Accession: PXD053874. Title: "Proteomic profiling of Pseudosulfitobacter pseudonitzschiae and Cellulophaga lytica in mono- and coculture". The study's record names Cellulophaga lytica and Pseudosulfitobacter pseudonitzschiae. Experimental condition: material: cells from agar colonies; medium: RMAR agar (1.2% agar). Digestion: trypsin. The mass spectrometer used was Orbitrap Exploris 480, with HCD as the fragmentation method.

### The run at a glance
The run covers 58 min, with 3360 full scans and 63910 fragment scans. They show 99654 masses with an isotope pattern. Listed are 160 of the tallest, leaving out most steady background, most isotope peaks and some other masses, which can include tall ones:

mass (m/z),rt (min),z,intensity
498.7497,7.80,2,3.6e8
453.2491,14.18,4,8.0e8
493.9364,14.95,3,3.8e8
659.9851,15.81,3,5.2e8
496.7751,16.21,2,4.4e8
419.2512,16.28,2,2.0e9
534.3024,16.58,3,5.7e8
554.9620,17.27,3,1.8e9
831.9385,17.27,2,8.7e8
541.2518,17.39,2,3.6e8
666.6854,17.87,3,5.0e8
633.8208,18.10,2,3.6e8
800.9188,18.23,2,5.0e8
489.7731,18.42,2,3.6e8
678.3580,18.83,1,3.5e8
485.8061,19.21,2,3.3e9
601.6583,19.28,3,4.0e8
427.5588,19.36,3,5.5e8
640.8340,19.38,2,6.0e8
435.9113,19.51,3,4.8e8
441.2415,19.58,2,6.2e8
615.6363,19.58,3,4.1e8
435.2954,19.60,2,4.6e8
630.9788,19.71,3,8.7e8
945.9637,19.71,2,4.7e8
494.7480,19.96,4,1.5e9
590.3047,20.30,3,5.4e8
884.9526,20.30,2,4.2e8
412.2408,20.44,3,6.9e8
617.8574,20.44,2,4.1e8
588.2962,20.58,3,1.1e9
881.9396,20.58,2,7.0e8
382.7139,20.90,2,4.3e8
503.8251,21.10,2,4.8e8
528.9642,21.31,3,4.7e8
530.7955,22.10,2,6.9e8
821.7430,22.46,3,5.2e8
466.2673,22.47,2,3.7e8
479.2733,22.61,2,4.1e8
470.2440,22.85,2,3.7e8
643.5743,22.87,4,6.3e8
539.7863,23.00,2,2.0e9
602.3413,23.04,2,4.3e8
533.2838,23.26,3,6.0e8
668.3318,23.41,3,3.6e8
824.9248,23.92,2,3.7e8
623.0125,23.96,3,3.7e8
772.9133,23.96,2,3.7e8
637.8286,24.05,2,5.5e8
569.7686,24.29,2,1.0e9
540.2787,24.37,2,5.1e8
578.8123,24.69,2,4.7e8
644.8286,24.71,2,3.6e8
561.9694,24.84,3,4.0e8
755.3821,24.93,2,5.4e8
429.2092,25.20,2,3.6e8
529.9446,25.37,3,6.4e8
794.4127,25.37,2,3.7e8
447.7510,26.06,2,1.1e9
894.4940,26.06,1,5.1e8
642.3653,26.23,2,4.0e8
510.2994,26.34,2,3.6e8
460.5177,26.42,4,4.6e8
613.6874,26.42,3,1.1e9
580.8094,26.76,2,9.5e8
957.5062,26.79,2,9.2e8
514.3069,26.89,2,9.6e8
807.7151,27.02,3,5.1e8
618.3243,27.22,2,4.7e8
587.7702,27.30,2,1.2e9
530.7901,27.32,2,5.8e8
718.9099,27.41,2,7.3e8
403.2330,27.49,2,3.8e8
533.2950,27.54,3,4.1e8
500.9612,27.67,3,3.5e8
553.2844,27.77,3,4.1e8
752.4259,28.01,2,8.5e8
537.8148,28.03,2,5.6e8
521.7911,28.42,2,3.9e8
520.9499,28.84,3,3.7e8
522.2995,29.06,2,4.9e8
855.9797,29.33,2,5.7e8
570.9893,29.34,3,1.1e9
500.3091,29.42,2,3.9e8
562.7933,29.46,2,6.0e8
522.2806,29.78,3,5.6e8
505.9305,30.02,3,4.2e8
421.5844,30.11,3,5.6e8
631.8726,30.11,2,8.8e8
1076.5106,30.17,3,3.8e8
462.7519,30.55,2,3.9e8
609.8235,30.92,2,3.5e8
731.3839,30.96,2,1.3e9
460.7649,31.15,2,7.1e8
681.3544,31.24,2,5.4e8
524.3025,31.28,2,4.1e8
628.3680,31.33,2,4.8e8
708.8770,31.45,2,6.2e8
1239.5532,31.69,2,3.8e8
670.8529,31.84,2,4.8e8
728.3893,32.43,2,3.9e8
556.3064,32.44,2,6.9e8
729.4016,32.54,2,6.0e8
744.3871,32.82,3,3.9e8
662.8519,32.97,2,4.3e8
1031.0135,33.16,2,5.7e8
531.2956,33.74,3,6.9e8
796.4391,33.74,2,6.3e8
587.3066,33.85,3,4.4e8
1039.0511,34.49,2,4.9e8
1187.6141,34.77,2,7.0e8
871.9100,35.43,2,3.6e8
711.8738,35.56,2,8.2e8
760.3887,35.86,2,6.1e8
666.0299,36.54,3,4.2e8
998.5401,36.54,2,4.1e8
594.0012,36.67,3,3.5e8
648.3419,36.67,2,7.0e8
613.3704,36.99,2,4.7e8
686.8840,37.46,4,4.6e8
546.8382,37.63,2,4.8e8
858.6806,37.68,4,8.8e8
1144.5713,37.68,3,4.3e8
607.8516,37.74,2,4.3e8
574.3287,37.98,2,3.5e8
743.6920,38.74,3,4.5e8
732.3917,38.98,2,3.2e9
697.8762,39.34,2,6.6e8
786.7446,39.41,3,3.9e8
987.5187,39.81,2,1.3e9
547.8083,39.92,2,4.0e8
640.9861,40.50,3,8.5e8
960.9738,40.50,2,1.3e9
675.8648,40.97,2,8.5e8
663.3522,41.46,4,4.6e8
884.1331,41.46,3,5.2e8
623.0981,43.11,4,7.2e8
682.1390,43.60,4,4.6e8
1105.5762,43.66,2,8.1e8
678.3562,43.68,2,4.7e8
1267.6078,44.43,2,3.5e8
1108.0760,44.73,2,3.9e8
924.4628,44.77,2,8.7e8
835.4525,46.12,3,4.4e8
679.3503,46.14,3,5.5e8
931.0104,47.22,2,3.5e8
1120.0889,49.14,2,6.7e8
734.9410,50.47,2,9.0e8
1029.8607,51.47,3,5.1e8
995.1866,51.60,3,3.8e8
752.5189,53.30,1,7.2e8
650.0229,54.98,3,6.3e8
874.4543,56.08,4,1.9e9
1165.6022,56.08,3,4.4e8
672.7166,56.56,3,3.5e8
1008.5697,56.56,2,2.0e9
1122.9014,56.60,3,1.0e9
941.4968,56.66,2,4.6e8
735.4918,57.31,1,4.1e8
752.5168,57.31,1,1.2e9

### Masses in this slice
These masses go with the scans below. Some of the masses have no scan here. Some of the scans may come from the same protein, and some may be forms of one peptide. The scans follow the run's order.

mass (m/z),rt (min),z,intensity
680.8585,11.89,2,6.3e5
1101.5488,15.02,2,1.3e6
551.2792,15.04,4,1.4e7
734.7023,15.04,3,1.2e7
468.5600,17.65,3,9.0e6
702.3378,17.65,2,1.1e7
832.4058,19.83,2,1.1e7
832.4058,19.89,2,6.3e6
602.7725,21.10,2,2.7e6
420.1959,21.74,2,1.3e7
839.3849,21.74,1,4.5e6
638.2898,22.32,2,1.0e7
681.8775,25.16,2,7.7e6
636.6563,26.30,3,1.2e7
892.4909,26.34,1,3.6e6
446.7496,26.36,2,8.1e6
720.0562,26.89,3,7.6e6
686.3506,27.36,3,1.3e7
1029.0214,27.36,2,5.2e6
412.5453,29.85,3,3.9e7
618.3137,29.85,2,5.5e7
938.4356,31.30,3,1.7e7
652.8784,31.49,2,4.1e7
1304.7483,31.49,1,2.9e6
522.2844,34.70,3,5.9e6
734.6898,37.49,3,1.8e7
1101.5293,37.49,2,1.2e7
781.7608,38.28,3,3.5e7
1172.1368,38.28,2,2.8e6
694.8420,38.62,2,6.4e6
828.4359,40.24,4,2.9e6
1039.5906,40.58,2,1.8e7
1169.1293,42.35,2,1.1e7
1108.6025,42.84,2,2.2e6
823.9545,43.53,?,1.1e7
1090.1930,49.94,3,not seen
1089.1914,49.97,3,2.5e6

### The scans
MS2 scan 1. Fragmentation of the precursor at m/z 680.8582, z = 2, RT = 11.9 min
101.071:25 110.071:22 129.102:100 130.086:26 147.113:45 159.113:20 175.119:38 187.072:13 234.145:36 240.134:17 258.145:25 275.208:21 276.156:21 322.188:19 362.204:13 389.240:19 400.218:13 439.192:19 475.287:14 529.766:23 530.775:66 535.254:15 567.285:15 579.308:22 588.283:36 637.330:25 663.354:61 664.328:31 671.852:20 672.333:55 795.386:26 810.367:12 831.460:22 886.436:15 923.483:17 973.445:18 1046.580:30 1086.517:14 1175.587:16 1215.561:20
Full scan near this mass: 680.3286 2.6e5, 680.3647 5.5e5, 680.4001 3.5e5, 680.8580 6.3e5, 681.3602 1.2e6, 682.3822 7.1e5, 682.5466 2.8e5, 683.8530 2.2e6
Peak identities: 147.113: y1 +K; 234.145: y2 +S; 362.204: y3 +Q; 475.287: y4 +L; 831.460: y7 +ENI; 1046.580: y9 +SK; 187.072: b2 +GE; 886.436: b8; 129.102: y1-H2O; 130.086: y1-NH3; 579.308: y10-NH3 2+; 671.852: precursor-H2O 2+; 101.071: imm Q
Putative peptide: GEQSKENILQSK (secure, 99%)

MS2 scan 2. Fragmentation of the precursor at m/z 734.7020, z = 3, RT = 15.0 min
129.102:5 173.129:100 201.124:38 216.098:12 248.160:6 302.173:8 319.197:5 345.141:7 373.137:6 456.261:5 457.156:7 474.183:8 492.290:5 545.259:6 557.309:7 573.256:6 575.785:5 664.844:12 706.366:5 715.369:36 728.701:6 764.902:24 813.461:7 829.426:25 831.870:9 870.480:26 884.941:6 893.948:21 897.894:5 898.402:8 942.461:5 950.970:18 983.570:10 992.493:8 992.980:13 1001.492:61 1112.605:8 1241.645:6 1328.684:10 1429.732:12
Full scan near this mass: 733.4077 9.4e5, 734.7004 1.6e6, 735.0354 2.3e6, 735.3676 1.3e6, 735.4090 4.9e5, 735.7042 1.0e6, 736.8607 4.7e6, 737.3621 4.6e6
Peak identities: 248.160: y2 +TK; 319.197: y3 +A; 456.261: y4 +H; 557.309: y5 +T; 813.461: y8 +GAK; 870.480: y9 +G; 983.570: y10 +L; 492.290: y10 2+; 1112.605: y11 +E; 1241.645: y12 +E; 1328.684: y13 +S; 664.844: y13 2+; 1429.732: y14 +T; 715.369: y14 2+; 764.902: y15 2+ +V; 829.426: y16 2+ +E; 893.948: y17 2+ +E; 950.970: y18 2+ +N; 1001.492: y19 2+ +T; 201.124: b2 +TV; 302.173: b3 +T; 545.259: b5 +NE; 942.461: b18 2+; 129.102: y1-H2O; 706.366: y14-H2O 2+; 884.941: y17-H2O 2+; 992.493: y19-H2O 2+; 992.980: y19-NH3 2+; 173.129: a2; 728.701: precursor-H2O 3+; 216.098: internal TN; 345.141: internal TNE; 373.137: internal NEE; 474.183: internal TNEE
Putative peptide: TVTNEEVTSEELGGAKTHATK (secure, 99%)

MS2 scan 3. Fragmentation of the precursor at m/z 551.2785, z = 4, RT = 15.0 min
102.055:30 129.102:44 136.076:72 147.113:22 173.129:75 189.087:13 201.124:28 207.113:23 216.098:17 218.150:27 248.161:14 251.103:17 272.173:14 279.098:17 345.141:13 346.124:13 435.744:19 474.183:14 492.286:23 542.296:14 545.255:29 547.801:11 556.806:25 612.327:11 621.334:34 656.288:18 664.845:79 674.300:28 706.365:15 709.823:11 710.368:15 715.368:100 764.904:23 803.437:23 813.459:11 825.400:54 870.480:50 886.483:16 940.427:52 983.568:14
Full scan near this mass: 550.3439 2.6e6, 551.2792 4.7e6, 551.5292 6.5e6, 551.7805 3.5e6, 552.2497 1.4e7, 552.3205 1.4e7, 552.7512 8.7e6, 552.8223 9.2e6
Same neutral mass as scan 2, at another charge and at about the same time. Shared peaks include scan 2's y2, y8, y9, y10, y10 2+, y13 2+, y14 2+ and y15 2+.
Peak identities: 147.113: y1 +K; 248.161: y2 +T; 813.459: y8; 870.480: y9 +G; 435.744: y9 2+; 983.568: y10 +L; 492.286: y10 2+; 556.806: y11 2+ +E; 621.334: y12 2+ +E; 664.845: y13 2+ +S; 715.368: y14 2+ +T; 764.904: y15 2+ +V; 201.124: b2 +TV; 545.255: b5 +TNE; 674.300: b6 +E; 129.102: y1-H2O; 547.801: y11-H2O 2+; 612.327: y12-H2O 2+; 706.365: y14-H2O 2+; 656.288: b6-H2O; 173.129: a2; 189.087: internal TS; 216.098: internal TN; 345.141: internal TNE; 346.124: internal SEE; 474.183: internal TNEE; 102.055: imm E
Putative peptide: TVTNEEVTSEELGGAKTHATK (secure, 99%)

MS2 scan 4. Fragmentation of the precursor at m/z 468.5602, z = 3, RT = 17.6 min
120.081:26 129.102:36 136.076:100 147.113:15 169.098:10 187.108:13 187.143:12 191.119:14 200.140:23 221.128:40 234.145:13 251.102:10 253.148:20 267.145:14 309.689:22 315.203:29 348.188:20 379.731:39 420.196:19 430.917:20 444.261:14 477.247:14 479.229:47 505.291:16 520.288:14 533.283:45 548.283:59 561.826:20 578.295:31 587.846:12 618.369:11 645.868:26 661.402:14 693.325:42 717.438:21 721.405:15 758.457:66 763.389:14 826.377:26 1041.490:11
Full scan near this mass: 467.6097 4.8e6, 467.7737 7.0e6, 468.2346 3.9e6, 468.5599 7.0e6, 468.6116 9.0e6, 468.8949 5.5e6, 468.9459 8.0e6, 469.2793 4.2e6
Peak identities: 147.113: y1 +K; 234.145: y2 +S; 348.188: y3 +N; 479.229: y4 +M; 578.295: y5 +V; 693.325: y6 +D; 200.140: b2 +KA; 477.247: b5 +YGG; 548.283: b6 +A; 826.377: b8 +YD; 129.102: y1-H2O; 520.288: a6; 136.076: imm Y
Putative peptide: KAYGGAYDVMNSK (secure, 99%)
Probable second peptide in the scan: IPAHNIPAFKPAK/3 at m/z 468.61, with 315.203: y3; 533.283: b5; 661.402: y6; 758.457: y7

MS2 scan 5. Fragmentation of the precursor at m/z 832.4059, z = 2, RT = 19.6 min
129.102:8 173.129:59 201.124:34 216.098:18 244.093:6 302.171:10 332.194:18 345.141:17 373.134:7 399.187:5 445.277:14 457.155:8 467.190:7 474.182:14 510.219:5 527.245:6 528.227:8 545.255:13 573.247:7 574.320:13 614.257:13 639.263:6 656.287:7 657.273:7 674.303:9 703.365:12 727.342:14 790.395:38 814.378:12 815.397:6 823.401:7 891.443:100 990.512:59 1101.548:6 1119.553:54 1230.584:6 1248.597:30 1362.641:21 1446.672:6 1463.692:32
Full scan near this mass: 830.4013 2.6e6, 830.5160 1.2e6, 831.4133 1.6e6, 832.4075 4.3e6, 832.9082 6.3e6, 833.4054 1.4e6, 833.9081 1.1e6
Compared with scan 2, this peptide measures about 538.29 Da lighter. Recurring here: scan 2's b2, b3 and b5. Shifted by that mass: scan 2's y9 to 332.194 (y4 here), y10 to 445.277 (y5 here), y11 to 574.320 (y6 here), y12 to 703.365 (y7 here), y13 to 790.395 (y8 here).
Peak identities: 332.194: y4; 445.277: y5 +L; 574.320: y6 +E; 703.365: y7 +E; 790.395: y8 +S; 891.443: y9 +T; 990.512: y10 +V; 1119.553: y11 +E; 1248.597: y12 +E; 1362.641: y13 +N; 1463.692: y14 +T; 201.124: b2 +TV; 302.171: b3 +T; 545.255: b5 +NE; 674.303: b6 +E; 1446.672: b14; 129.102: y1-H2O; 1101.548: y11-H2O; 1230.584: y12-H2O; 399.187: b4-NH3; 527.245: b5-H2O; 528.227: b5-NH3; 656.287: b6-H2O; 657.273: b6-NH3; 173.129: a2; 823.401: precursor-H2O 2+; 216.098: internal TN; 244.093: internal NE; 345.141: internal TNE; 373.134: internal NEE; 474.182: internal TNEE
Putative peptide: TVTNEEVTSEELGGAK (secure, 99%)

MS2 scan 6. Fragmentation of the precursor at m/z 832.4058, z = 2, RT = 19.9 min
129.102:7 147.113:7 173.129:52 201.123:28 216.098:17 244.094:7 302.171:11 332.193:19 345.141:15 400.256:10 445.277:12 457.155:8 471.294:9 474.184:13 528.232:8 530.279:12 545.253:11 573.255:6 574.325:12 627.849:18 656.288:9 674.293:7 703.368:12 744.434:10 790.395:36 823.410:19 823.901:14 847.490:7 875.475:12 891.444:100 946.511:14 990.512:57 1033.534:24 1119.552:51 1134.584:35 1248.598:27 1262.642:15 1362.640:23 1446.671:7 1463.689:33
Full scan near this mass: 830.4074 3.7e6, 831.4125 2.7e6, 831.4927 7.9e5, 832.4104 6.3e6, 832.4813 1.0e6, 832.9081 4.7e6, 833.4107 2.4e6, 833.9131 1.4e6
Same precursor as scan 5 and at about the same time. The peaks in common include scan 5's y7, y8, y9, y10, y11, y12, y13 and y14.
Peak identities: 147.113: y1 +K; 332.193: y4 +GGA; 445.277: y5 +L; 574.325: y6 +E; 703.368: y7 +E; 790.395: y8 +S; 891.444: y9 +T; 990.512: y10 +V; 1119.552: y11 +E; 1248.598: y12 +E; 1362.640: y13 +N; 1463.689: y14 +T; 201.123: b2 +TV; 302.171: b3 +T; 545.253: b5 +NE; 674.293: b6 +E; 1446.671: b14; 129.102: y1-H2O; 528.232: b5-NH3; 656.288: b6-H2O; 173.129: a2; 823.410: precursor-H2O 2+; 823.901: precursor-NH3 2+; 216.098: internal TN; 244.094: internal NE; 345.141: internal TNE; 474.184: internal TNEE
Putative peptide: TVTNEEVTSEELGGAK (secure, 99%)

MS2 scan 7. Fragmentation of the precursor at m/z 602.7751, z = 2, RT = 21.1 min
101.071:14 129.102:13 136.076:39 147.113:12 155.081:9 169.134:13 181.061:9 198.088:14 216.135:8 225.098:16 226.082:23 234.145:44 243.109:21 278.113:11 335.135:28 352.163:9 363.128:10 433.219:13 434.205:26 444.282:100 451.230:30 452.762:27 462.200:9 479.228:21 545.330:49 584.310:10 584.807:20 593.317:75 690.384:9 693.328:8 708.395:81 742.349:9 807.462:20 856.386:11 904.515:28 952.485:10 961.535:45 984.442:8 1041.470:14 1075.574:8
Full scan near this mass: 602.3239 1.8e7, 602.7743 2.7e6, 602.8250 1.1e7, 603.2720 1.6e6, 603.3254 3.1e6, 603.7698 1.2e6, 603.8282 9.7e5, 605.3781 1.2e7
Compared with scan 4, the neutral mass is about 199.12 Da lighter. The peaks in common include scan 4's y1, y2, y4 and y6.
Peak identities: 147.113: y1 +K; 234.145: y2 +S; 479.228: y4 +MN; 693.328: y6 +DV; 856.386: y7 +Y; 984.442: y9 +GA; 1041.470: y10 +G; 278.113: b3 +YGG; 129.102: y1-H2O; 216.135: y2-H2O; 462.200: y4-NH3; 136.076: imm Y
Putative peptide: YGGAYDVMNSK (probable, 90%)

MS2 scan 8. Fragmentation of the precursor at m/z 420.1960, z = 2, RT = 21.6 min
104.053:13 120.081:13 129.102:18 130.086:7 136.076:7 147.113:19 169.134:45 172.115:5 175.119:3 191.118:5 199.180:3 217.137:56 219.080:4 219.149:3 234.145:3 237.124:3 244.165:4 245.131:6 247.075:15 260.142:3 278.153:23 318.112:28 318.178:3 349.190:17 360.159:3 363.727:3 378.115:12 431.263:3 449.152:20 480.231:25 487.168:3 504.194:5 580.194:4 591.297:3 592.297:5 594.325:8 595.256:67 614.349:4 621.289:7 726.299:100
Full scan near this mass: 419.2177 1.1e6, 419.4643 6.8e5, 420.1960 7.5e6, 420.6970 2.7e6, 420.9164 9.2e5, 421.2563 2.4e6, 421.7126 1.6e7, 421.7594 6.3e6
Peak identities: 147.113: y1 +K; 278.153: y2 +M; 349.190: y3 +A; 480.231: y4 +M; 595.256: y5 +D; 726.299: y6 +M; 245.131: b2 +IM; 360.159: b3 +D; 129.102: y1-H2O; 130.086: y1-NH3; 260.142: y2-H2O; 217.137: a2; 219.080: internal MD-CO; 247.075: internal MD; 318.112: internal DMA; 378.115: internal MDM; 449.152: internal MDMA; 104.053: imm M
Putative peptide: IMDMAMK (secure, 99%)

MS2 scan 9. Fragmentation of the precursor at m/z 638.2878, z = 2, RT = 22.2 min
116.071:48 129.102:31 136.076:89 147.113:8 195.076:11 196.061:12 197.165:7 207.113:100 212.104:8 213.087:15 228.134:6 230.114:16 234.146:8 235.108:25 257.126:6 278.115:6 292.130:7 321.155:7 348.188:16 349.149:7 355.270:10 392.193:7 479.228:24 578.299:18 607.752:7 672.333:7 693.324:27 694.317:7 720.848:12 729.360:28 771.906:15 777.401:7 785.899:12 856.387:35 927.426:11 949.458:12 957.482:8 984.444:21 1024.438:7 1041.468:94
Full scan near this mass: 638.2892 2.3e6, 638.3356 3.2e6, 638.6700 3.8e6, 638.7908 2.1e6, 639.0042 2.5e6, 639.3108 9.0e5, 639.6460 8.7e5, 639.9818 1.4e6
Relative to scan 7, the neutral mass is about 71.03 Da heavier. Shared peaks include scan 7's y1, y2, y4, y6, y7, y9 and y10.
Peak identities: 147.113: y1 +K; 234.146: y2 +S; 348.188: y3 +N; 479.228: y4 +M; 578.299: y5 +V; 693.324: y6 +D; 856.387: y7 +Y; 927.426: y8 +A; 984.444: y9 +G; 1041.468: y10 +G; 235.108: b2 +AY; 292.130: b3 +G; 349.149: b4 +G; 129.102: y1-H2O; 207.113: a2; 321.155: a4; 278.115: internal YGG; 136.076: imm Y
Putative peptide: AYGGAYDVMNSK (secure, 99%)

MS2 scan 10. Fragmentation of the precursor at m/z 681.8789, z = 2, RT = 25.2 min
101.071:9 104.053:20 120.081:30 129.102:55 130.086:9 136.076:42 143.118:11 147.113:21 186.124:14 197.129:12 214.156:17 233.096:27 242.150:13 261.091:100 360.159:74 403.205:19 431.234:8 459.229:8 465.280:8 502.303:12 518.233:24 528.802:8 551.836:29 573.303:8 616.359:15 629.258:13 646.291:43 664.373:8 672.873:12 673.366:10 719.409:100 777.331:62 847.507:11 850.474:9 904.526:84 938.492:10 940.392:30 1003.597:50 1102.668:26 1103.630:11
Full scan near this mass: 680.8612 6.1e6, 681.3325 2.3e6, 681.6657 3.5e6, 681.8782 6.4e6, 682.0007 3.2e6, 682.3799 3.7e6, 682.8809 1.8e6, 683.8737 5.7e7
Peak identities: 147.113: y1 +K; 719.409: y6; 847.507: y7 +K; 904.526: y8 +G; 1003.597: y9 +V; 502.303: y9 2+; 1102.668: y10 +V; 551.836: y10 2+; 616.359: y11 2+ +E; 261.091: b2 +ME; 360.159: b3 +V; 459.229: b4 +V; 129.102: y1-H2O; 130.086: y1-NH3; 233.096: a2; 431.234: a4; 672.873: precursor-H2O 2+; 673.366: precursor-NH3 2+; 186.124: internal GK; 573.303: internal PFTNL; 104.053: imm M; 120.081: imm F
Putative peptide: MEVVGKPFTNLK (secure, 99%)

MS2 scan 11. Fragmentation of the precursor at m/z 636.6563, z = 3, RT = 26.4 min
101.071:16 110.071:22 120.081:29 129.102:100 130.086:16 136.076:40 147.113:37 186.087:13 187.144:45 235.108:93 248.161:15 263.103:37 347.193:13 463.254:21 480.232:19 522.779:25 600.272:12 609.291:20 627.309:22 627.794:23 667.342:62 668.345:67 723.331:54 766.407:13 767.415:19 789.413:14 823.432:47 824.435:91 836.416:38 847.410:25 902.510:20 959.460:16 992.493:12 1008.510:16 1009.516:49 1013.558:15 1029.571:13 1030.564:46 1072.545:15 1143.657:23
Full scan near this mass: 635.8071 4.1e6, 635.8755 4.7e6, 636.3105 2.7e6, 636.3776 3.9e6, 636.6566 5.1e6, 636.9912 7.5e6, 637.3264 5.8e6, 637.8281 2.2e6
Peak identities: 147.113: y1 +K; 347.193: y3 +AE; 609.291: y5 +FD; 723.331: y6 +N; 836.416: y7 +I; 847.410: y14 2+; 959.460: b8; 480.232: b8 2+; 1072.545: b9 +I; 129.102: y1-H2O; 130.086: y1-NH3; 187.144: a2; 110.071: imm H; 120.081: imm F; 136.076: imm Y
Putative peptide: TIHNKYSDIINFDAEK (probable, 90%)
Probable second peptide in the scan: DFGQGVGFGTSAK/2 at m/z 635.81, with 263.103: b2; 463.254: y5; 667.342: y7; 766.407: y8; 823.432: y9; 1008.510: y11

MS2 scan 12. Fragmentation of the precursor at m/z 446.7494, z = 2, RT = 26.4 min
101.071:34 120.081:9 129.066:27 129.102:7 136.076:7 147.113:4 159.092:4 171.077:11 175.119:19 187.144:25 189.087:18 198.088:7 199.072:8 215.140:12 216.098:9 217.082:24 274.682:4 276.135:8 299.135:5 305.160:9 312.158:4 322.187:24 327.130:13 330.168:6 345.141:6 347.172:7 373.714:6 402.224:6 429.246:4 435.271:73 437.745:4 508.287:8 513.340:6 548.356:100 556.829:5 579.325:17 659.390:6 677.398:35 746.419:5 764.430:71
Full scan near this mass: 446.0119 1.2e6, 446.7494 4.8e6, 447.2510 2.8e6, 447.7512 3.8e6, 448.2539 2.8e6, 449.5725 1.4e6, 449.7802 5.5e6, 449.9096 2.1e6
Peak identities: 175.119: y1 +R; 322.187: y2 +F; 435.271: y3 +I; 548.356: y4 +I; 274.682: y4 2+; 677.398: y5 +E; 764.430: y6 +S; 129.066: b2 +GA; 216.098: b3 +S; 345.141: b4 +E; 305.160: y2-NH3; 659.390: y5-H2O; 746.419: y6-H2O; 373.714: y6-H2O 2+; 198.088: b3-H2O; 327.130: b4-H2O; 101.071: a2; 437.745: precursor-H2O 2+; 189.087: internal SE-CO; 199.072: internal SE-H2O; 217.082: internal SE; 312.158: internal SEI-H2O; 330.168: internal SEI; 120.081: imm F
Putative peptide: GASEIIFR (secure, 99%)

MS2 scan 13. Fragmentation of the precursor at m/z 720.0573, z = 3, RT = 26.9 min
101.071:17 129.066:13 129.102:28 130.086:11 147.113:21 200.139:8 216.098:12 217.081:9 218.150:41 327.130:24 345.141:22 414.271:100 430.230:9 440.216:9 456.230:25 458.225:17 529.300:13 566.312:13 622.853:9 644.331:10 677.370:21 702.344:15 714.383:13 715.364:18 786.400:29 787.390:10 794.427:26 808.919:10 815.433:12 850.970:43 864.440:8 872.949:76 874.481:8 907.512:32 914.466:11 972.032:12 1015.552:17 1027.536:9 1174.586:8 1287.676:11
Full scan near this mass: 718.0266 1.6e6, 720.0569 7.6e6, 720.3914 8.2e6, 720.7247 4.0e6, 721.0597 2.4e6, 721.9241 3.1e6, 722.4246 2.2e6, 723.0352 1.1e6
Relative to scan 12, this peptide measures about 1265.67 Da heavier. Shared peaks include that scan's b2, b3 and b4. Shifted by that mass, divided by the ion's charge: scan 12's y4 2+ to 907.512 (y16 2+ here).
Peak identities: 147.113: y1 +K; 218.150: y2 +A; 414.271: y4 +PV; 529.300: y5 +D; 644.331: y6 +D; 715.364: y7 +A; 786.400: y8 +A; 914.466: y9 +Q; 1027.536: y10 +I; 794.427: y14 2+; 850.970: y15 2+ +I; 907.512: y16 2+ +I; 972.032: y17 2+ +E; 1015.552: y18 2+ +S; 677.370: y18 3+; 129.066: b2 +GA; 216.098: b3 +S; 345.141: b4 +E; 458.225: b5 +I; 874.481: b8 +IFR; 566.312: b10 2+ +KE; 622.853: b11 2+ +I; 815.433: b15 2+; 872.949: b16 2+ +D; 129.102: y1-H2O; 130.086: y1-NH3; 200.139: y2-H2O; 327.130: b4-H2O; 440.216: b5-H2O; 864.440: b16-NH3 2+; 101.071: a2; 430.230: a5; 714.383: precursor-NH3 3+; 217.081: internal SE
Putative peptide: GASEIIFRKEIQAADDPVAK (secure, 99%)

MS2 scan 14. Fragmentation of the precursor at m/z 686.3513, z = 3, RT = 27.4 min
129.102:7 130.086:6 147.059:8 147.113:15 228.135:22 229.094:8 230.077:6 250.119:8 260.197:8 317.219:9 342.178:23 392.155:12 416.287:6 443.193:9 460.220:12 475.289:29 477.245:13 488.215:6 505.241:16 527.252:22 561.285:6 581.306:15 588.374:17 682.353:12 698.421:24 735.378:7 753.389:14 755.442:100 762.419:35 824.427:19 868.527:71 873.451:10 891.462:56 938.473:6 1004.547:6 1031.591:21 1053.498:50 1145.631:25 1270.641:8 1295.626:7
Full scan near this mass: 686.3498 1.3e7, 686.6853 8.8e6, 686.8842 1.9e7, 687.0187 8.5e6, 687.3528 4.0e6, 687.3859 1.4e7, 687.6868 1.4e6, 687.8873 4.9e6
Peak identities: 147.113: y1 +K; 260.197: y2 +I; 475.289: y4 +SQ; 588.374: y5 +I; 762.419: y6 +C[+71.0371]; 891.462: y7 +E; 1004.547: y8 +I; 581.306: b6; 682.353: b7 +T; 753.389: b8 +A; 824.427: b9 +A; 938.473: b10 +N; 1053.498: b11 +D; 527.252: b11 2+; 1295.626: b13 +IE; 129.102: y1-H2O; 130.086: y1-NH3; 873.451: y7-H2O; 735.378: b8-H2O; 230.077: internal ND
Putative peptide: SGVTHVTAANDIEC[+71.0371]ISQIK (probable, 90%)
Probable second peptide in the scan: INNYLGPNAVGIK/2 at m/z 686.88, with 228.135: b2; 317.219: y3; 342.178: b3; 416.287: y4; 505.241: b4; 698.421: y7; 755.442: y8; 868.527: y9; 1031.591: y10; 1145.631: y11

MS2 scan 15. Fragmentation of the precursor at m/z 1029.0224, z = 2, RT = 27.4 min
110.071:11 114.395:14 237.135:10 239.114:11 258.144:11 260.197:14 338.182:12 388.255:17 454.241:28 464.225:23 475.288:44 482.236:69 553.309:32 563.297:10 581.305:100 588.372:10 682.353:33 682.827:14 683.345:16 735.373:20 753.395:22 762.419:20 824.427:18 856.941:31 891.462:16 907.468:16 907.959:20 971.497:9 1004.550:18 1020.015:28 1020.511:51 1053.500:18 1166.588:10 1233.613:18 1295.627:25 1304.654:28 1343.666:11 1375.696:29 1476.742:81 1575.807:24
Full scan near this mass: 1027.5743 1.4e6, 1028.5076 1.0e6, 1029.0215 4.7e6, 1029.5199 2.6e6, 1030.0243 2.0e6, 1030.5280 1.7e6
Same neutral mass as scan 14, in a different charge state and at about the same time. Shared peaks include that scan's b11, b13, y2, y4, y5, y6, y7 and y8.
Peak identities: 260.197: y2 +IK; 388.255: y3 +Q; 475.288: y4 +S; 588.372: y5 +I; 762.419: y6 +C[+71.0371]; 891.462: y7 +E; 1004.550: y8 +I; 1233.613: y10 +ND; 1304.654: y11 +A; 1375.696: y12 +A; 1476.742: y13 +T; 1575.807: y14 +V; 856.941: y15 2+ +H; 907.468: y16 2+ +T; 482.236: b5; 581.305: b6 +V; 682.353: b7 +T; 753.395: b8 +A; 824.427: b9 +A; 1053.500: b11 +ND; 1166.588: b12 +I; 1295.627: b13 +E; 464.225: b5-H2O; 563.297: b6-H2O; 735.373: b8-H2O; 454.241: a5; 553.309: a6; 1020.015: precursor-H2O 2+; 1020.511: precursor-NH3 2+; 237.135: internal HV; 239.114: internal TH; 258.144: internal GVT; 338.182: internal VTH; 110.071: imm H
Putative peptide: SGVTHVTAANDIEC[+71.0371]ISQIK (probable, 90%)

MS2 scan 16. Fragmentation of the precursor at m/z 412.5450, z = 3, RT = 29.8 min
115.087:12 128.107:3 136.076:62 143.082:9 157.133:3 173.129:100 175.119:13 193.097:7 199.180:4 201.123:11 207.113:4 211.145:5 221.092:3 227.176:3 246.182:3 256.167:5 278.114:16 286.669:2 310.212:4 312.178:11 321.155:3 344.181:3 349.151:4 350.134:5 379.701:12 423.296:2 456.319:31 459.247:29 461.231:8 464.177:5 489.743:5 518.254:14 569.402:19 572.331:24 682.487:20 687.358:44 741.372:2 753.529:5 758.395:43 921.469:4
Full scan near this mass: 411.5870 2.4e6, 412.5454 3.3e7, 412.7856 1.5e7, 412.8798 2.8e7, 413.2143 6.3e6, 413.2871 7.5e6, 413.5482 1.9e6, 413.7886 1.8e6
Peak identities: 175.119: y1 +R; 312.178: y2 +H; 459.247: y3 +F; 572.331: y4 +I; 286.669: y4 2+; 687.358: y5 +D; 344.181: y5 2+; 758.395: y6 +A; 379.701: y6 2+; 461.231: y7 2+ +Y; 489.743: y8 2+ +G; 518.254: y9 2+ +G; 201.123: b2 +SL; 741.372: y6-NH3; 173.129: a2; 193.097: internal GY-CO; 221.092: internal GY; 278.114: internal GGY; 349.151: internal GGYA; 350.134: internal YAD; 136.076: imm Y
Putative peptide: SLGGYADIFHR (secure, 99%)

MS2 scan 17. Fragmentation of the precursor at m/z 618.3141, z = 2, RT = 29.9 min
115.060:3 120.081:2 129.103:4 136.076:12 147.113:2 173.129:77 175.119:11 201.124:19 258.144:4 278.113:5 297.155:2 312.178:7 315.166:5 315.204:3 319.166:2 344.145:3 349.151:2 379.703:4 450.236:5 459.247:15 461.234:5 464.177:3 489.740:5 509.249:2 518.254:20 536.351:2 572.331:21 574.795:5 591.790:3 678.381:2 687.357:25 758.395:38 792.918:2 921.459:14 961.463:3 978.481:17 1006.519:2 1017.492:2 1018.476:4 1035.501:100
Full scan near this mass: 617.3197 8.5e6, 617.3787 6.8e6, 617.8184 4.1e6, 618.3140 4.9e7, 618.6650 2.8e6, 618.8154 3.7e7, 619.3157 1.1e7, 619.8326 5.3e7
Same neutral mass as scan 16, at another charge and at about the same time. Recurring here: scan 16's y3, y4, y5, y6, y6 2+, y7 2+, y8 2+ and y9 2+.
Peak identities: 175.119: y1 +R; 312.178: y2 +H; 459.247: y3 +F; 572.331: y4 +I; 687.357: y5 +D; 758.395: y6 +A; 379.703: y6 2+; 921.459: y7 +Y; 461.234: y7 2+; 978.481: y8 +G; 489.740: y8 2+; 1035.501: y9 +G; 518.254: y9 2+; 574.795: y10 2+ +L; 201.124: b2 +SL; 258.144: b3 +G; 315.166: b4 +G; 1017.492: y9-H2O; 1018.476: y9-NH3; 509.249: y9-H2O 2+; 297.155: b4-H2O; 173.129: a2; 278.113: internal GGY; 349.151: internal GGYA; 120.081: imm F; 136.076: imm Y
Putative peptide: SLGGYADIFHR (secure, 99%)

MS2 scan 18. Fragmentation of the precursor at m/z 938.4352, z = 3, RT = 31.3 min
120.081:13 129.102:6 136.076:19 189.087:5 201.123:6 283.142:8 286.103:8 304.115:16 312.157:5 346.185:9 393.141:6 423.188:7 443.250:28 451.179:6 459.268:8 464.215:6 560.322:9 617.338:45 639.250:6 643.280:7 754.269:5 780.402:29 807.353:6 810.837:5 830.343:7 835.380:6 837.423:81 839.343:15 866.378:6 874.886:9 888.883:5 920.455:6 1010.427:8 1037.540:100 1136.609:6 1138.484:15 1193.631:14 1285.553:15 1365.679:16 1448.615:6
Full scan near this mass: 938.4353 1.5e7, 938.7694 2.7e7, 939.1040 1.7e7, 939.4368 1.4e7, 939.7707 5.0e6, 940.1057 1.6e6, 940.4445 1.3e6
Peak identities: 346.185: y3 +NGR; 459.268: y4 +I; 560.322: y5 +T; 617.338: y6 +G; 780.402: y7 +Y; 837.423: y8 +G; 1037.540: y10 +VT; 1136.609: y11 +V; 1193.631: y12 +G; 1365.679: y14 +GD; 189.087: b2 +TS; 304.115: b3 +D; 451.179: b4 +F; 639.250: b6 +GM; 754.269: b7 +D; 1010.427: b9 +KQ; 1138.484: b10 +Q; 1285.553: b11 +F; 643.280: b11 2+; 1448.615: b12 +Y; 810.837: b14 2+ +GD; 839.343: b15 2+ +G; 888.883: b16 2+ +V; 920.455: y9-H2O; 286.103: b3-H2O; 830.343: b15-H2O 2+; 423.188: a4; 201.123: internal VT; 393.141: internal YGDG; 120.081: imm F; 136.076: imm Y
Putative peptide: TSDFGMDKQQFYGDGVVTGYGTINGR (secure, 99%)

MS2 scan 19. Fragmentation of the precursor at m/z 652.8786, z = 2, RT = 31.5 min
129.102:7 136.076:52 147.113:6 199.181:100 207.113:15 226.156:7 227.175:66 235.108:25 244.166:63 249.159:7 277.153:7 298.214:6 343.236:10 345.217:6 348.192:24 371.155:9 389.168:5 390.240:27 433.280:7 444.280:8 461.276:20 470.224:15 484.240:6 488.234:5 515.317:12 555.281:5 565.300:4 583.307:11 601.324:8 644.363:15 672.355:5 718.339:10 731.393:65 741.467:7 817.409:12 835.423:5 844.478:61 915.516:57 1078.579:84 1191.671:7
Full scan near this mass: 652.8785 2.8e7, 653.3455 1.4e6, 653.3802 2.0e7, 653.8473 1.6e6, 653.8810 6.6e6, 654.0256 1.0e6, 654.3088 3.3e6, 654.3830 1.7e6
Peak identities: 147.113: y1 +K; 244.166: y2 +P; 343.236: y3 +V; 444.280: y4 +T; 515.317: y5 +A; 644.363: y6 +E; 731.393: y7 +S; 844.478: y8 +L; 915.516: y9 +A; 1078.579: y10 +Y; 1191.671: y11 +L; 227.175: b2 +LL; 390.240: b3 +Y; 461.276: b4 +A; 129.102: y1-H2O; 226.156: y2-H2O; 199.181: a2; 433.280: a4; 207.113: internal YA-CO; 235.108: internal YA; 249.159: internal LY-CO; 277.153: internal LY; 348.192: internal LYA; 389.168: internal SEAT; 136.076: imm Y
Putative peptide: LLYALSEATVPK (secure, 99%)

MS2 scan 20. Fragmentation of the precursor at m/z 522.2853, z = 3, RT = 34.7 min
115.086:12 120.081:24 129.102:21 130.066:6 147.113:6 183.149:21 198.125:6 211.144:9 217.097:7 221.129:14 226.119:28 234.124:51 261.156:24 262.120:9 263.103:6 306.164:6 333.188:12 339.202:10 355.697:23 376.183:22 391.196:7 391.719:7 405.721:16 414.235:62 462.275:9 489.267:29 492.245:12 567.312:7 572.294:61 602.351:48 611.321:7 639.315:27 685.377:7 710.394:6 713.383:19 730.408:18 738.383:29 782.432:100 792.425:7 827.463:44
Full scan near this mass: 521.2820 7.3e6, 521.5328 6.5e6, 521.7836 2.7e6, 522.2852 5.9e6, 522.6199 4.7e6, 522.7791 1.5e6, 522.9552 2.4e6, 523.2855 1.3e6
Peak identities: 147.113: y1 +K; 261.156: y3 +GG; 376.183: y4 +D; 489.267: y5 +I; 602.351: y6 +L; 730.408: y7 +Q; 827.463: y8 +P; 414.235: y8 2+; 492.245: b4; 639.315: b5 +F; 738.383: b6 +V; 129.102: y1-H2O; 713.383: y7-NH3; 405.721: y8-NH3 2+; 221.129: a2; 611.321: a5; 198.125: internal PQ-CO; 226.119: internal PQ; 263.103: internal DF; 339.202: internal PQL; 391.196: internal FKD; 567.312: internal PQLID; 120.081: imm F
Putative peptide: TFKDFVPQLIDGGK (secure, 99%)

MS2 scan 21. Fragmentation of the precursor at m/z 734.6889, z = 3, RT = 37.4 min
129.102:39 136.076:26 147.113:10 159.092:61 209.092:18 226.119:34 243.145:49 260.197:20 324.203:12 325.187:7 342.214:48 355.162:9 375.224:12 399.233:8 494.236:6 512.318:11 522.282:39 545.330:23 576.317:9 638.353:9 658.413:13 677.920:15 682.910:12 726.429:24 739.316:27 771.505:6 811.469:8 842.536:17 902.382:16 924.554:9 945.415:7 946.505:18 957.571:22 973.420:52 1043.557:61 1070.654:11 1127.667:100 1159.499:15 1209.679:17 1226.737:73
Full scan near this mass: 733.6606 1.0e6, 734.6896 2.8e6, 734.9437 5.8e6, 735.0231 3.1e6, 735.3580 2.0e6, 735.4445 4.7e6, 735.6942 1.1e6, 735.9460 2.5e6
Peak identities: 147.113: y1 +K; 576.317: y6; 946.505: y10; 1043.557: y11 +P; 522.282: y11 2+; 494.236: b5; 739.316: b7 +MN; 902.382: b8 +Y; 973.420: b9 +A; 1159.499: b10 +W; 129.102: y1-H2O; 226.119: internal PGA; 355.162: internal PGAE; 136.076: imm Y; 159.092: imm W
Putative peptide: HIGADMNYAWPGAEIAVMGAK (probable, 90%)
Probable second peptide in the scan: NKVGLDALIGIDLK/2 at m/z 734.94, with 243.145: b2; 260.197: y2; 342.214: b3; 375.224: y3; 399.233: b4; 512.318: b5; 545.330: y5; 658.413: y6; 811.469: b8; 842.536: y8; 924.554: b9; 1127.667: y11; 1209.679: b12; 1226.737: y12

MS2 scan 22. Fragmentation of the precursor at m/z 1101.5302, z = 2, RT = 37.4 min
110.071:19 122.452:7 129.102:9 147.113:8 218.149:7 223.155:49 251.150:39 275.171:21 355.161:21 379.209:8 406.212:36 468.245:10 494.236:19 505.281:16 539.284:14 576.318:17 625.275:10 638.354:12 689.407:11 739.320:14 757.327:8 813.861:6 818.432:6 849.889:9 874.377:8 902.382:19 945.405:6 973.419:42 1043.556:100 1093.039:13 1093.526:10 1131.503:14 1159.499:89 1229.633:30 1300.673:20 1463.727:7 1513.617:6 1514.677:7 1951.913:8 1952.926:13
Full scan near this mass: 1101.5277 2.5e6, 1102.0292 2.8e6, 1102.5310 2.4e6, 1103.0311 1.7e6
Same neutral mass as scan 21, in a different charge state and at about the same time. Recurring here: scan 21's b5, b7, b8, b9, b10, y1, y6 and y11.
Peak identities: 147.113: y1 +K; 218.149: y2 +A; 275.171: y3 +G; 406.212: y4 +M; 505.281: y5 +V; 576.318: y6 +A; 689.407: y7 +I; 1043.556: y11; 1229.633: y12 +W; 1300.673: y13 +A; 1463.727: y14 +Y; 1951.913: y19; 251.150: b2 +HI; 379.209: b4 +GA; 494.236: b5 +D; 625.275: b6 +M; 739.320: b7 +N; 902.382: b8 +Y; 973.419: b9 +A; 1159.499: b10 +W; 757.327: b14 2+; 129.102: y1-H2O; 223.155: a2; 1131.503: a10; 355.161: internal PGAE; 468.245: internal PGAEI; 539.284: internal PGAEIA; 110.071: imm H; 1952.926: y19 isotope
Putative peptide: HIGADMNYAWPGAEIAVMGAK (secure, 99%)

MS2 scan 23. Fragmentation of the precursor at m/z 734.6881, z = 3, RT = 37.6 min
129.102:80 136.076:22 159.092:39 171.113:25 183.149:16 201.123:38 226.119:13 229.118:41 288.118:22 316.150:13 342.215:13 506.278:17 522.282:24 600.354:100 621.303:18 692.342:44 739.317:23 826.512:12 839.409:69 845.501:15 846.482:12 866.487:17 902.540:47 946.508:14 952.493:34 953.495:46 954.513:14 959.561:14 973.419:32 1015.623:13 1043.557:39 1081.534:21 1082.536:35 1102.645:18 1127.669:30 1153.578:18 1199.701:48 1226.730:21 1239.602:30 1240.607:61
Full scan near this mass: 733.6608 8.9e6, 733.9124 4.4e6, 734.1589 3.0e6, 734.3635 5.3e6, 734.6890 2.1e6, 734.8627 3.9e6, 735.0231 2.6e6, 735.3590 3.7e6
The same precursor as scan 21 and at about the same time. Recurring here: that scan's b7, b9, y10, y11 and y11 2+.
Peak identities: 946.508: y10; 1043.557: y11 +P; 522.282: y11 2+; 739.317: b7; 973.419: b9 +YA; 129.102: y1-H2O; 201.123: y2-NH3; 136.076: imm Y; 159.092: imm W
Putative peptide: HIGADMNYAWPGAEIAVMGAK (uncertain, 60%)

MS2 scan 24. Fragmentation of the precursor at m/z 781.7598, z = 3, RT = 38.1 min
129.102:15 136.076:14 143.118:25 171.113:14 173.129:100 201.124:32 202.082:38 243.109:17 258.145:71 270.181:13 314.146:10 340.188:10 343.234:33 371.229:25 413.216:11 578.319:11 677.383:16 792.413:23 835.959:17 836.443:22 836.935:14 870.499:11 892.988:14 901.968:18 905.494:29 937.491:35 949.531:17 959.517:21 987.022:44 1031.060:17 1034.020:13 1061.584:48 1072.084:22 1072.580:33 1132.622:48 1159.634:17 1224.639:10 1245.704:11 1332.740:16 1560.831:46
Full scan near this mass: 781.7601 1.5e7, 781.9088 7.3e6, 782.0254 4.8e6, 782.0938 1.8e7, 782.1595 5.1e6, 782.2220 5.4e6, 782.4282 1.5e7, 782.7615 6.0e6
Peak identities: 578.319: y5; 677.383: y6 +V; 792.413: y7 +D; 905.494: y8 +L; 1061.584: y10 +GV; 1132.622: y11 +A; 1245.704: y12 +L; 1332.740: y13 +S; 1560.831: y15 +PM; 901.968: y17 2+ +NQ; 937.491: y18 2+ +A; 987.022: y19 2+ +V; 1072.084: y21 2+ +GI; 201.124: b2 +SI; 258.145: b3 +G; 371.229: b4 +I; 129.102: y1-H2O; 173.129: a2; 343.234: a4; 143.118: internal IG-CO; 171.113: internal IG; 243.109: internal NQ; 270.181: internal GIV; 314.146: internal ANQ; 413.216: internal VANQ; 1072.580: y21 2+ isotope
Putative peptide: SIGIVANQPMSLAGVLDVESSKK (secure, 99%)

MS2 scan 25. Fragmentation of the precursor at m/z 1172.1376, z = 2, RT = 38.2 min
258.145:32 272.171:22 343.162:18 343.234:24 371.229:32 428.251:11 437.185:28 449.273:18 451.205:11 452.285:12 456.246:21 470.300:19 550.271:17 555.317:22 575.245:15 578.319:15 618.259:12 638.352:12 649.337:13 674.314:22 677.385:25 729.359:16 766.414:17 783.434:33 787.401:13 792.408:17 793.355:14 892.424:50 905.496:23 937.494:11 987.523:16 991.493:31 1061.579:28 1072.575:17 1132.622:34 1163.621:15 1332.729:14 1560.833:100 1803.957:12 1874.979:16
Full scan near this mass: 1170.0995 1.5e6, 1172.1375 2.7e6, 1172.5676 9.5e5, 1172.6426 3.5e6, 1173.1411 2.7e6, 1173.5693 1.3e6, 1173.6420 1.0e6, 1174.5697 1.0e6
Same neutral mass as scan 24, in a different charge state and at about the same time. The peaks in common include that scan's y6, y7, y8, y10, y11, y13, y15 and y18 2+.
Peak identities: 449.273: y4; 578.319: y5 +E; 677.385: y6 +V; 792.408: y7 +D; 905.496: y8 +L; 1061.579: y10 +GV; 1132.622: y11 +A; 1332.729: y13 +SL; 1560.833: y15 +PM; 937.494: y18 2+ +ANQ; 258.145: b3 +SIG; 371.229: b4 +I; 470.300: b5 +V; 783.434: b8 +ANQ; 987.523: y9-NH3; 452.285: b5-H2O; 638.352: b7-NH3; 766.414: b8-NH3; 343.234: a4; 1163.621: precursor-NH3 2+
Putative peptide: SIGIVANQPMSLAGVLDVESSKK (secure, 99%)

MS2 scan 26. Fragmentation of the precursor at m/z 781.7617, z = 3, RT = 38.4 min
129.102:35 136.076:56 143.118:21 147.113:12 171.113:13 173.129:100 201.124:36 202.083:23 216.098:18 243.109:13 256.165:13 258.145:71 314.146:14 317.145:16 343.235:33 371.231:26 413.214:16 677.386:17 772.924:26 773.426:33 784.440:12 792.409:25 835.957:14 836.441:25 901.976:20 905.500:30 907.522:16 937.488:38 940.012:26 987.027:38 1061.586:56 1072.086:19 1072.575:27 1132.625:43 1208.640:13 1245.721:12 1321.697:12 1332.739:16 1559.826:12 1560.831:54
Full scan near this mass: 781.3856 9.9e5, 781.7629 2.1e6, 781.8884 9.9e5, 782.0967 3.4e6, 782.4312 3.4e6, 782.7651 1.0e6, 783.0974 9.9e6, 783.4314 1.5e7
The same neutral mass as scan 25, in a different charge state and at about the same time. Shared peaks include that scan's y6, y7, y8, y10, y11, y13, y15 and y18 2+.
Peak identities: 147.113: y1 +K; 677.386: y6; 792.409: y7 +D; 905.500: y8 +L; 1061.586: y10 +GV; 1132.625: y11 +A; 1245.721: y12 +L; 1332.739: y13 +S; 1560.831: y15 +PM; 901.976: y17 2+ +NQ; 937.488: y18 2+ +A; 987.027: y19 2+ +V; 1072.086: y21 2+ +GI; 201.124: b2 +SI; 258.145: b3 +G; 371.231: b4 +I; 129.102: y1-H2O; 835.957: y16-H2O 2+; 836.441: y16-NH3 2+; 1321.697: b14-H2O; 173.129: a2; 343.235: a4; 143.118: internal IG-CO; 171.113: internal IG; 243.109: internal NQ; 314.146: internal ANQ; 413.214: internal VANQ
Putative peptide: SIGIVANQPMSLAGVLDVESSKK (secure, 99%)

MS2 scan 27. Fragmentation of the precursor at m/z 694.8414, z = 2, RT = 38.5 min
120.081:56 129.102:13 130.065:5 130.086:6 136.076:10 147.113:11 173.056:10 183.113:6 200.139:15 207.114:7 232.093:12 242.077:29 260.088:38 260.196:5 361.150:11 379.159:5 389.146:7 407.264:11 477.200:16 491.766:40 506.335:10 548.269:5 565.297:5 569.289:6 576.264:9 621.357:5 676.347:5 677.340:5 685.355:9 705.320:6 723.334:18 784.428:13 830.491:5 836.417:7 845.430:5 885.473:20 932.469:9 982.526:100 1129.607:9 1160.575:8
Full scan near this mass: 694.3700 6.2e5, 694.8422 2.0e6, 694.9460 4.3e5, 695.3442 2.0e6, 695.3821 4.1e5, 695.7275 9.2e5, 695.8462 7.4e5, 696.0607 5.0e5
Peak identities: 147.113: y1 +K; 260.196: y2 +I; 407.264: y3 +F; 506.335: y4 +V; 621.357: y5 +D; 784.428: y6 +Y; 885.473: y7 +T; 982.526: y8 +P; 491.766: y8 2+; 565.297: y9 2+ +F; 173.056: b2 +DG; 260.088: b3 +S; 129.102: y1-H2O; 130.086: y1-NH3; 242.077: b3-H2O; 389.146: b4-H2O; 232.093: a3; 477.200: internal PTYD; 576.264: internal PTYDV; 723.334: internal PTYDVF; 120.081: imm F; 136.076: imm Y
Putative peptide: DGSFPTYDVFIK (secure, 99%)

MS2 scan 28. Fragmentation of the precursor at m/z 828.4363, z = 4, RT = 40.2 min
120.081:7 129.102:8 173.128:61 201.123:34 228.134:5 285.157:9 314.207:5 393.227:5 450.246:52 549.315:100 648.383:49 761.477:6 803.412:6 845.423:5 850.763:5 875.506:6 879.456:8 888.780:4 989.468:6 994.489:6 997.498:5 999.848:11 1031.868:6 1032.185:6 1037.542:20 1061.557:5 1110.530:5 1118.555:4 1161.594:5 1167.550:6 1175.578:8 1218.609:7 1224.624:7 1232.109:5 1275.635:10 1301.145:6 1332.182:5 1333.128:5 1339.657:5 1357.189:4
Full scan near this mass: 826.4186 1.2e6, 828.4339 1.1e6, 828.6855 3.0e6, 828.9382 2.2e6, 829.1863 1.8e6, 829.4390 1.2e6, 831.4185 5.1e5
Peak identities: 393.227: y3 +FAR; 450.246: y4 +G; 549.315: y5 +V; 648.383: y6 +V; 761.477: y7 +L; 875.506: y8 +N; 1061.557: y10 +AD; 1224.624: y11 +Y; 1339.657: y12 +D; 997.498: y17 2+; 1357.189: y23 2+; 999.848: y26 3+ +NGI; 1037.542: y27 3+ +I; 201.123: b2 +TV; 314.207: b3 +I; 1218.609: b21 2+; 1275.635: b22 2+ +N; 850.763: b22 3+; 1332.182: b23 2+ +L; 173.128: a2; 228.134: internal IN; 285.157: internal ING; 120.081: imm F
Putative peptide: TVINGIIDKESFFEIHKDYADNLVVGFAR (probable, 90%)

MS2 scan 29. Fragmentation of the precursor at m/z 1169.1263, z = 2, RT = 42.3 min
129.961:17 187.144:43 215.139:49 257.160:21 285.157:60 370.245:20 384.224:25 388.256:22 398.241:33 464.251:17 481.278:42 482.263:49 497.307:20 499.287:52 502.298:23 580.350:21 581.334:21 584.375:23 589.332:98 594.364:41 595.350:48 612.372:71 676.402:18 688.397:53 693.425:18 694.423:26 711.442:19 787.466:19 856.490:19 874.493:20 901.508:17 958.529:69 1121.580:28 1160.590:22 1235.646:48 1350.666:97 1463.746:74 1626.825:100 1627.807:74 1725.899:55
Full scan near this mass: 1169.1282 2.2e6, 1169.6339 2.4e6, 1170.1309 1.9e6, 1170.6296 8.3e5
Peak identities: 388.256: y3 +IQK; 502.298: y4 +N; 589.332: y5 +S; 688.397: y6 +V; 787.466: y7 +V; 901.508: y8 +N; 958.529: y9 +G; 1121.580: y10 +Y; 1235.646: y11 +N; 1350.666: y12 +D; 1463.746: y13 +I; 1626.825: y14 +Y; 1725.899: y15 +V; 215.139: b2 +TI; 499.287: b5 +IGN; 612.372: b6 +I; 711.442: b7 +V; 874.493: b8 +Y; 257.160: y2-H2O; 370.245: y3-H2O; 481.278: b5-H2O; 482.263: b5-NH3; 594.364: b6-H2O; 595.350: b6-NH3; 693.425: b7-H2O; 856.490: b8-H2O; 187.144: a2; 584.375: a6; 285.157: internal IGN; 384.224: internal GNIV; 398.241: internal IIGN
Putative peptide: TIIGNIVYIDNYGNVVSNIQK (secure, 99%)

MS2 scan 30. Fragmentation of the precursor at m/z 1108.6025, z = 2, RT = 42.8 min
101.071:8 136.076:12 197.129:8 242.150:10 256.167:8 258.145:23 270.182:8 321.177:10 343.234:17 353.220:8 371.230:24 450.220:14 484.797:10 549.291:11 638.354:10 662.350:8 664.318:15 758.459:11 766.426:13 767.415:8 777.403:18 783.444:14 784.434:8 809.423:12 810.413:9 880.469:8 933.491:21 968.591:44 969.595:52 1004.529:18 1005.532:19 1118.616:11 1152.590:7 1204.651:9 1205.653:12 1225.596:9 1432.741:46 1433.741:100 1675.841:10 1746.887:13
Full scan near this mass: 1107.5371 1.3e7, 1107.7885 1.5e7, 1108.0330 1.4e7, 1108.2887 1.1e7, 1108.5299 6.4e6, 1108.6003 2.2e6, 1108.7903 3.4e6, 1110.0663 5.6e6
Peak identities: 321.177: y3 +SSK; 450.220: y4 +E; 549.291: y5 +V; 664.318: y6 +D; 777.403: y7 +L; 933.491: y9 +GV; 1004.529: y10 +A; 1204.651: y12 +SL; 1432.741: y14 +PM; 258.145: b3 +SIG; 371.230: b4 +I; 783.444: b8; 353.220: b4-H2O; 638.354: b7-NH3; 343.234: a4; 242.150: internal LAG; 270.182: internal GIV; 101.071: imm Q; 1005.532: y10 isotope; 1205.653: y12 isotope; 1433.741: y14 isotope
Putative peptide: SIGIVANQPMSLAGVLDVESSK as its M+1 isotope (uncertain, 50%) or SIGIVAN[Deamidated]QPMSLAGVLDVESSK (outside chance, 35%) or SIGIVANQ[Deamidated]PMSLAGVLDVESSK (outside chance, 5%)
The extra dalton could be deamidation or an isotope peak.

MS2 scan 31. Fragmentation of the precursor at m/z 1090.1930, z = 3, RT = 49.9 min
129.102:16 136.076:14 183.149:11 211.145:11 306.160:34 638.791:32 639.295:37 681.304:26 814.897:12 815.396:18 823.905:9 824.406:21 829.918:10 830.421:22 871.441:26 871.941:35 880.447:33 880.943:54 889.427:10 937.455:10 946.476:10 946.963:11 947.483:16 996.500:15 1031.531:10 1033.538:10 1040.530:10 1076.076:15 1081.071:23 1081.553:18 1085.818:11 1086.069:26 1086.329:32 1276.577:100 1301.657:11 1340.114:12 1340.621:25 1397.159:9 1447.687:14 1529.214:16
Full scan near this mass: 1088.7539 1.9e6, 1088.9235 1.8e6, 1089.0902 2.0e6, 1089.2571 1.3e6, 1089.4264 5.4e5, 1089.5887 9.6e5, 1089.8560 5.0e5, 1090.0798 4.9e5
Peak identities: 306.160: y2 +MR; 681.304: y5 +PYD; 1276.577: y11; 638.791: y11 2+; 211.145: b2 +LP; 889.427: b8; 829.918: b14 2+; 880.447: b15 2+ +T; 871.441: b15-H2O 2+; 937.455: b16-NH3 2+; 183.149: a2; 136.076: imm Y; 639.295: y11 2+ isotope; 830.421: b14 2+ isotope; 871.941: b15-H2O 2+ isotope; 880.943: b15 2+ isotope
Putative peptide: LPYTLGDEIREELETMVPANANQPYDMR as its M+3 isotope (probable, 90%)

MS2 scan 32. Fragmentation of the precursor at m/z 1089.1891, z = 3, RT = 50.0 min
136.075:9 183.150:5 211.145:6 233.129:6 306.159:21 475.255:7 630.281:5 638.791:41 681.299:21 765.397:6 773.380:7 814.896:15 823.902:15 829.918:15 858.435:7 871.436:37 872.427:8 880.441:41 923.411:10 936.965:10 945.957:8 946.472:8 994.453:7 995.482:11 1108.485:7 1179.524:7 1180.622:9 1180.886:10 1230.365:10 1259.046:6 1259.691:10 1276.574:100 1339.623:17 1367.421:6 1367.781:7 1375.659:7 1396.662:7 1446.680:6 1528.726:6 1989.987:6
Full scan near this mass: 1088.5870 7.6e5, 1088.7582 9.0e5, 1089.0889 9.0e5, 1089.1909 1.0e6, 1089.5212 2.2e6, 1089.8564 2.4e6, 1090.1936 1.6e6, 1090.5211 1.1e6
Peak identities: 306.159: y2 +MR; 681.299: y5 +PYD; 923.411: y7 +NQ; 1108.485: y9 +NA; 1179.524: y10 +A; 1276.574: y11 +P; 638.791: y11 2+; 1339.623: y23 2+; 1446.680: y25 2+ +TL; 211.145: b2 +LP; 475.255: b4 +YT; 765.397: b13 2+; 829.918: b14 2+ +E; 880.441: b15 2+ +T; 945.957: b16 2+ +M; 1989.987: b17 +V; 630.281: y11-NH3 2+; 936.965: b16-H2O 2+; 183.150: a2; 136.075: imm Y
Putative peptide: LPYTLGDEIREELETMVPANANQPYDMR (secure, 99%)

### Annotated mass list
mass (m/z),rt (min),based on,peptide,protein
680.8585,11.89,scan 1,GEQSKENILQSK,Propionyl-CoA carboxylase beta chain (F0RHH2)
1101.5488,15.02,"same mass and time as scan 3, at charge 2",TVTNEEVTSEELGGAKTHATK,Propionyl-CoA carboxylase beta chain (F0RHH2)
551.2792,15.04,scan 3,TVTNEEVTSEELGGAKTHATK,Propionyl-CoA carboxylase beta chain (F0RHH2)
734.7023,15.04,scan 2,TVTNEEVTSEELGGAKTHATK,Propionyl-CoA carboxylase beta chain (F0RHH2)
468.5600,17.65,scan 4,KAYGGAYDVMNSK,Propionyl-CoA carboxylase beta chain (F0RHH2)
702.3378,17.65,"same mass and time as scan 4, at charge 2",KAYGGAYDVMNSK,Propionyl-CoA carboxylase beta chain (F0RHH2)
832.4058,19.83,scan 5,TVTNEEVTSEELGGAK,Propionyl-CoA carboxylase beta chain (F0RHH2)
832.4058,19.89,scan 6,TVTNEEVTSEELGGAK,Propionyl-CoA carboxylase beta chain (F0RHH2)
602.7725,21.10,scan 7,YGGAYDVMNSK,Propionyl-CoA carboxylase beta chain (F0RHH2)
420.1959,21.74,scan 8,IMDMAMK,Propionyl-CoA carboxylase beta chain (F0RHH2)
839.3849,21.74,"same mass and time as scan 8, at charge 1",IMDMAMK,Propionyl-CoA carboxylase beta chain (F0RHH2)
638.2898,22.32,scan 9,AYGGAYDVMNSK,Propionyl-CoA carboxylase beta chain (F0RHH2)
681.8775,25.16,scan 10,MEVVGKPFTNLK,S-adenosyl-l-methionine hydroxide adenosyltransferase (F0REK0)
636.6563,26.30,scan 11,TIHNKYSDIINFDAEK,S-adenosyl-l-methionine hydroxide adenosyltransferase (F0REK0)
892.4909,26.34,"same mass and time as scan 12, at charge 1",GASEIIFR,Propionyl-CoA carboxylase beta chain (F0RHH2)
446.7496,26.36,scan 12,GASEIIFR,Propionyl-CoA carboxylase beta chain (F0RHH2)
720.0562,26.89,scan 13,GASEIIFRKEIQAADDPVAK,Propionyl-CoA carboxylase beta chain (F0RHH2)
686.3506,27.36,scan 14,SGVTHVTAANDIEC[+71.0371]ISQIK,Propionyl-CoA carboxylase beta chain (F0RHH2)
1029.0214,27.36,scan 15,SGVTHVTAANDIEC[+71.0371]ISQIK,Propionyl-CoA carboxylase beta chain (F0RHH2)
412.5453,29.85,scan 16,SLGGYADIFHR,Propionyl-CoA carboxylase beta chain (F0RHH2)
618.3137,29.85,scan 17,SLGGYADIFHR,Propionyl-CoA carboxylase beta chain (F0RHH2)
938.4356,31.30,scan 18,TSDFGMDKQQFYGDGVVTGYGTINGR,Propionyl-CoA carboxylase beta chain (F0RHH2)
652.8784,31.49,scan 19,LLYALSEATVPK,Propionyl-CoA carboxylase beta chain (F0RHH2)
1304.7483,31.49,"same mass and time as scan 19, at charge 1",LLYALSEATVPK,Propionyl-CoA carboxylase beta chain (F0RHH2)
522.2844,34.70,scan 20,TFKDFVPQLIDGGK,S-adenosyl-l-methionine hydroxide adenosyltransferase (F0REK0)
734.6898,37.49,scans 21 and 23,HIGADMNYAWPGAEIAVMGAK,Propionyl-CoA carboxylase beta chain (F0RHH2)
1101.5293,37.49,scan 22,HIGADMNYAWPGAEIAVMGAK,Propionyl-CoA carboxylase beta chain (F0RHH2)
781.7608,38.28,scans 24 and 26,SIGIVANQPMSLAGVLDVESSKK,Propionyl-CoA carboxylase beta chain (F0RHH2)
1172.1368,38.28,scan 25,SIGIVANQPMSLAGVLDVESSKK,Propionyl-CoA carboxylase beta chain (F0RHH2)
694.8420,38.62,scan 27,DGSFPTYDVFIK,S-adenosyl-l-methionine hydroxide adenosyltransferase (F0REK0)
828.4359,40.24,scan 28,TVINGIIDKESFFEIHKDYADNLVVGFAR,Propionyl-CoA carboxylase beta chain (F0RHH2)
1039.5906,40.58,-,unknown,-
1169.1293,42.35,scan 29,TIIGNIVYIDNYGNVVSNIQK,S-adenosyl-l-methionine hydroxide adenosyltransferase (F0REK0)
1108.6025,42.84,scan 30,SIGIVANQPMSLAGVLDVESSK as its M+1 isotope (uncertain),Propionyl-CoA carboxylase beta chain (F0RHH2)
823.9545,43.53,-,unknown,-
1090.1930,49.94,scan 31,LPYTLGDEIREELETMVPANANQPYDMR as its M+3 isotope,Propionyl-CoA carboxylase beta chain (F0RHH2)
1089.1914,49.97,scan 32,LPYTLGDEIREELETMVPANANQPYDMR,Propionyl-CoA carboxylase beta chain (F0RHH2)

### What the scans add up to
- Scans 1, 2, 3, 4, 5, 6, 7, 8, 9, 12, 13, 14, 15, 16, 17, 18, 19, 21, 22, 24, 25, 26, 28, 30, 31 and 32: 18 peptides of Propionyl-CoA carboxylase beta chain (Celly_2421, F0RHH2). These scans cover residues 2-13, 61-86, 113-119, 141-151, 202-241, 258-314, 319-341, 383-394 and 401-454 of its 515 residues. Scan 23 may belong here too.
- Scans 10, 11, 20, 27 and 29: 5 peptides of S-adenosyl-l-methionine hydroxide adenosyltransferase (Celly_3198, F0REK0). These scans cover residues 119-130, 141-187 and 210-225 of its 276 residues.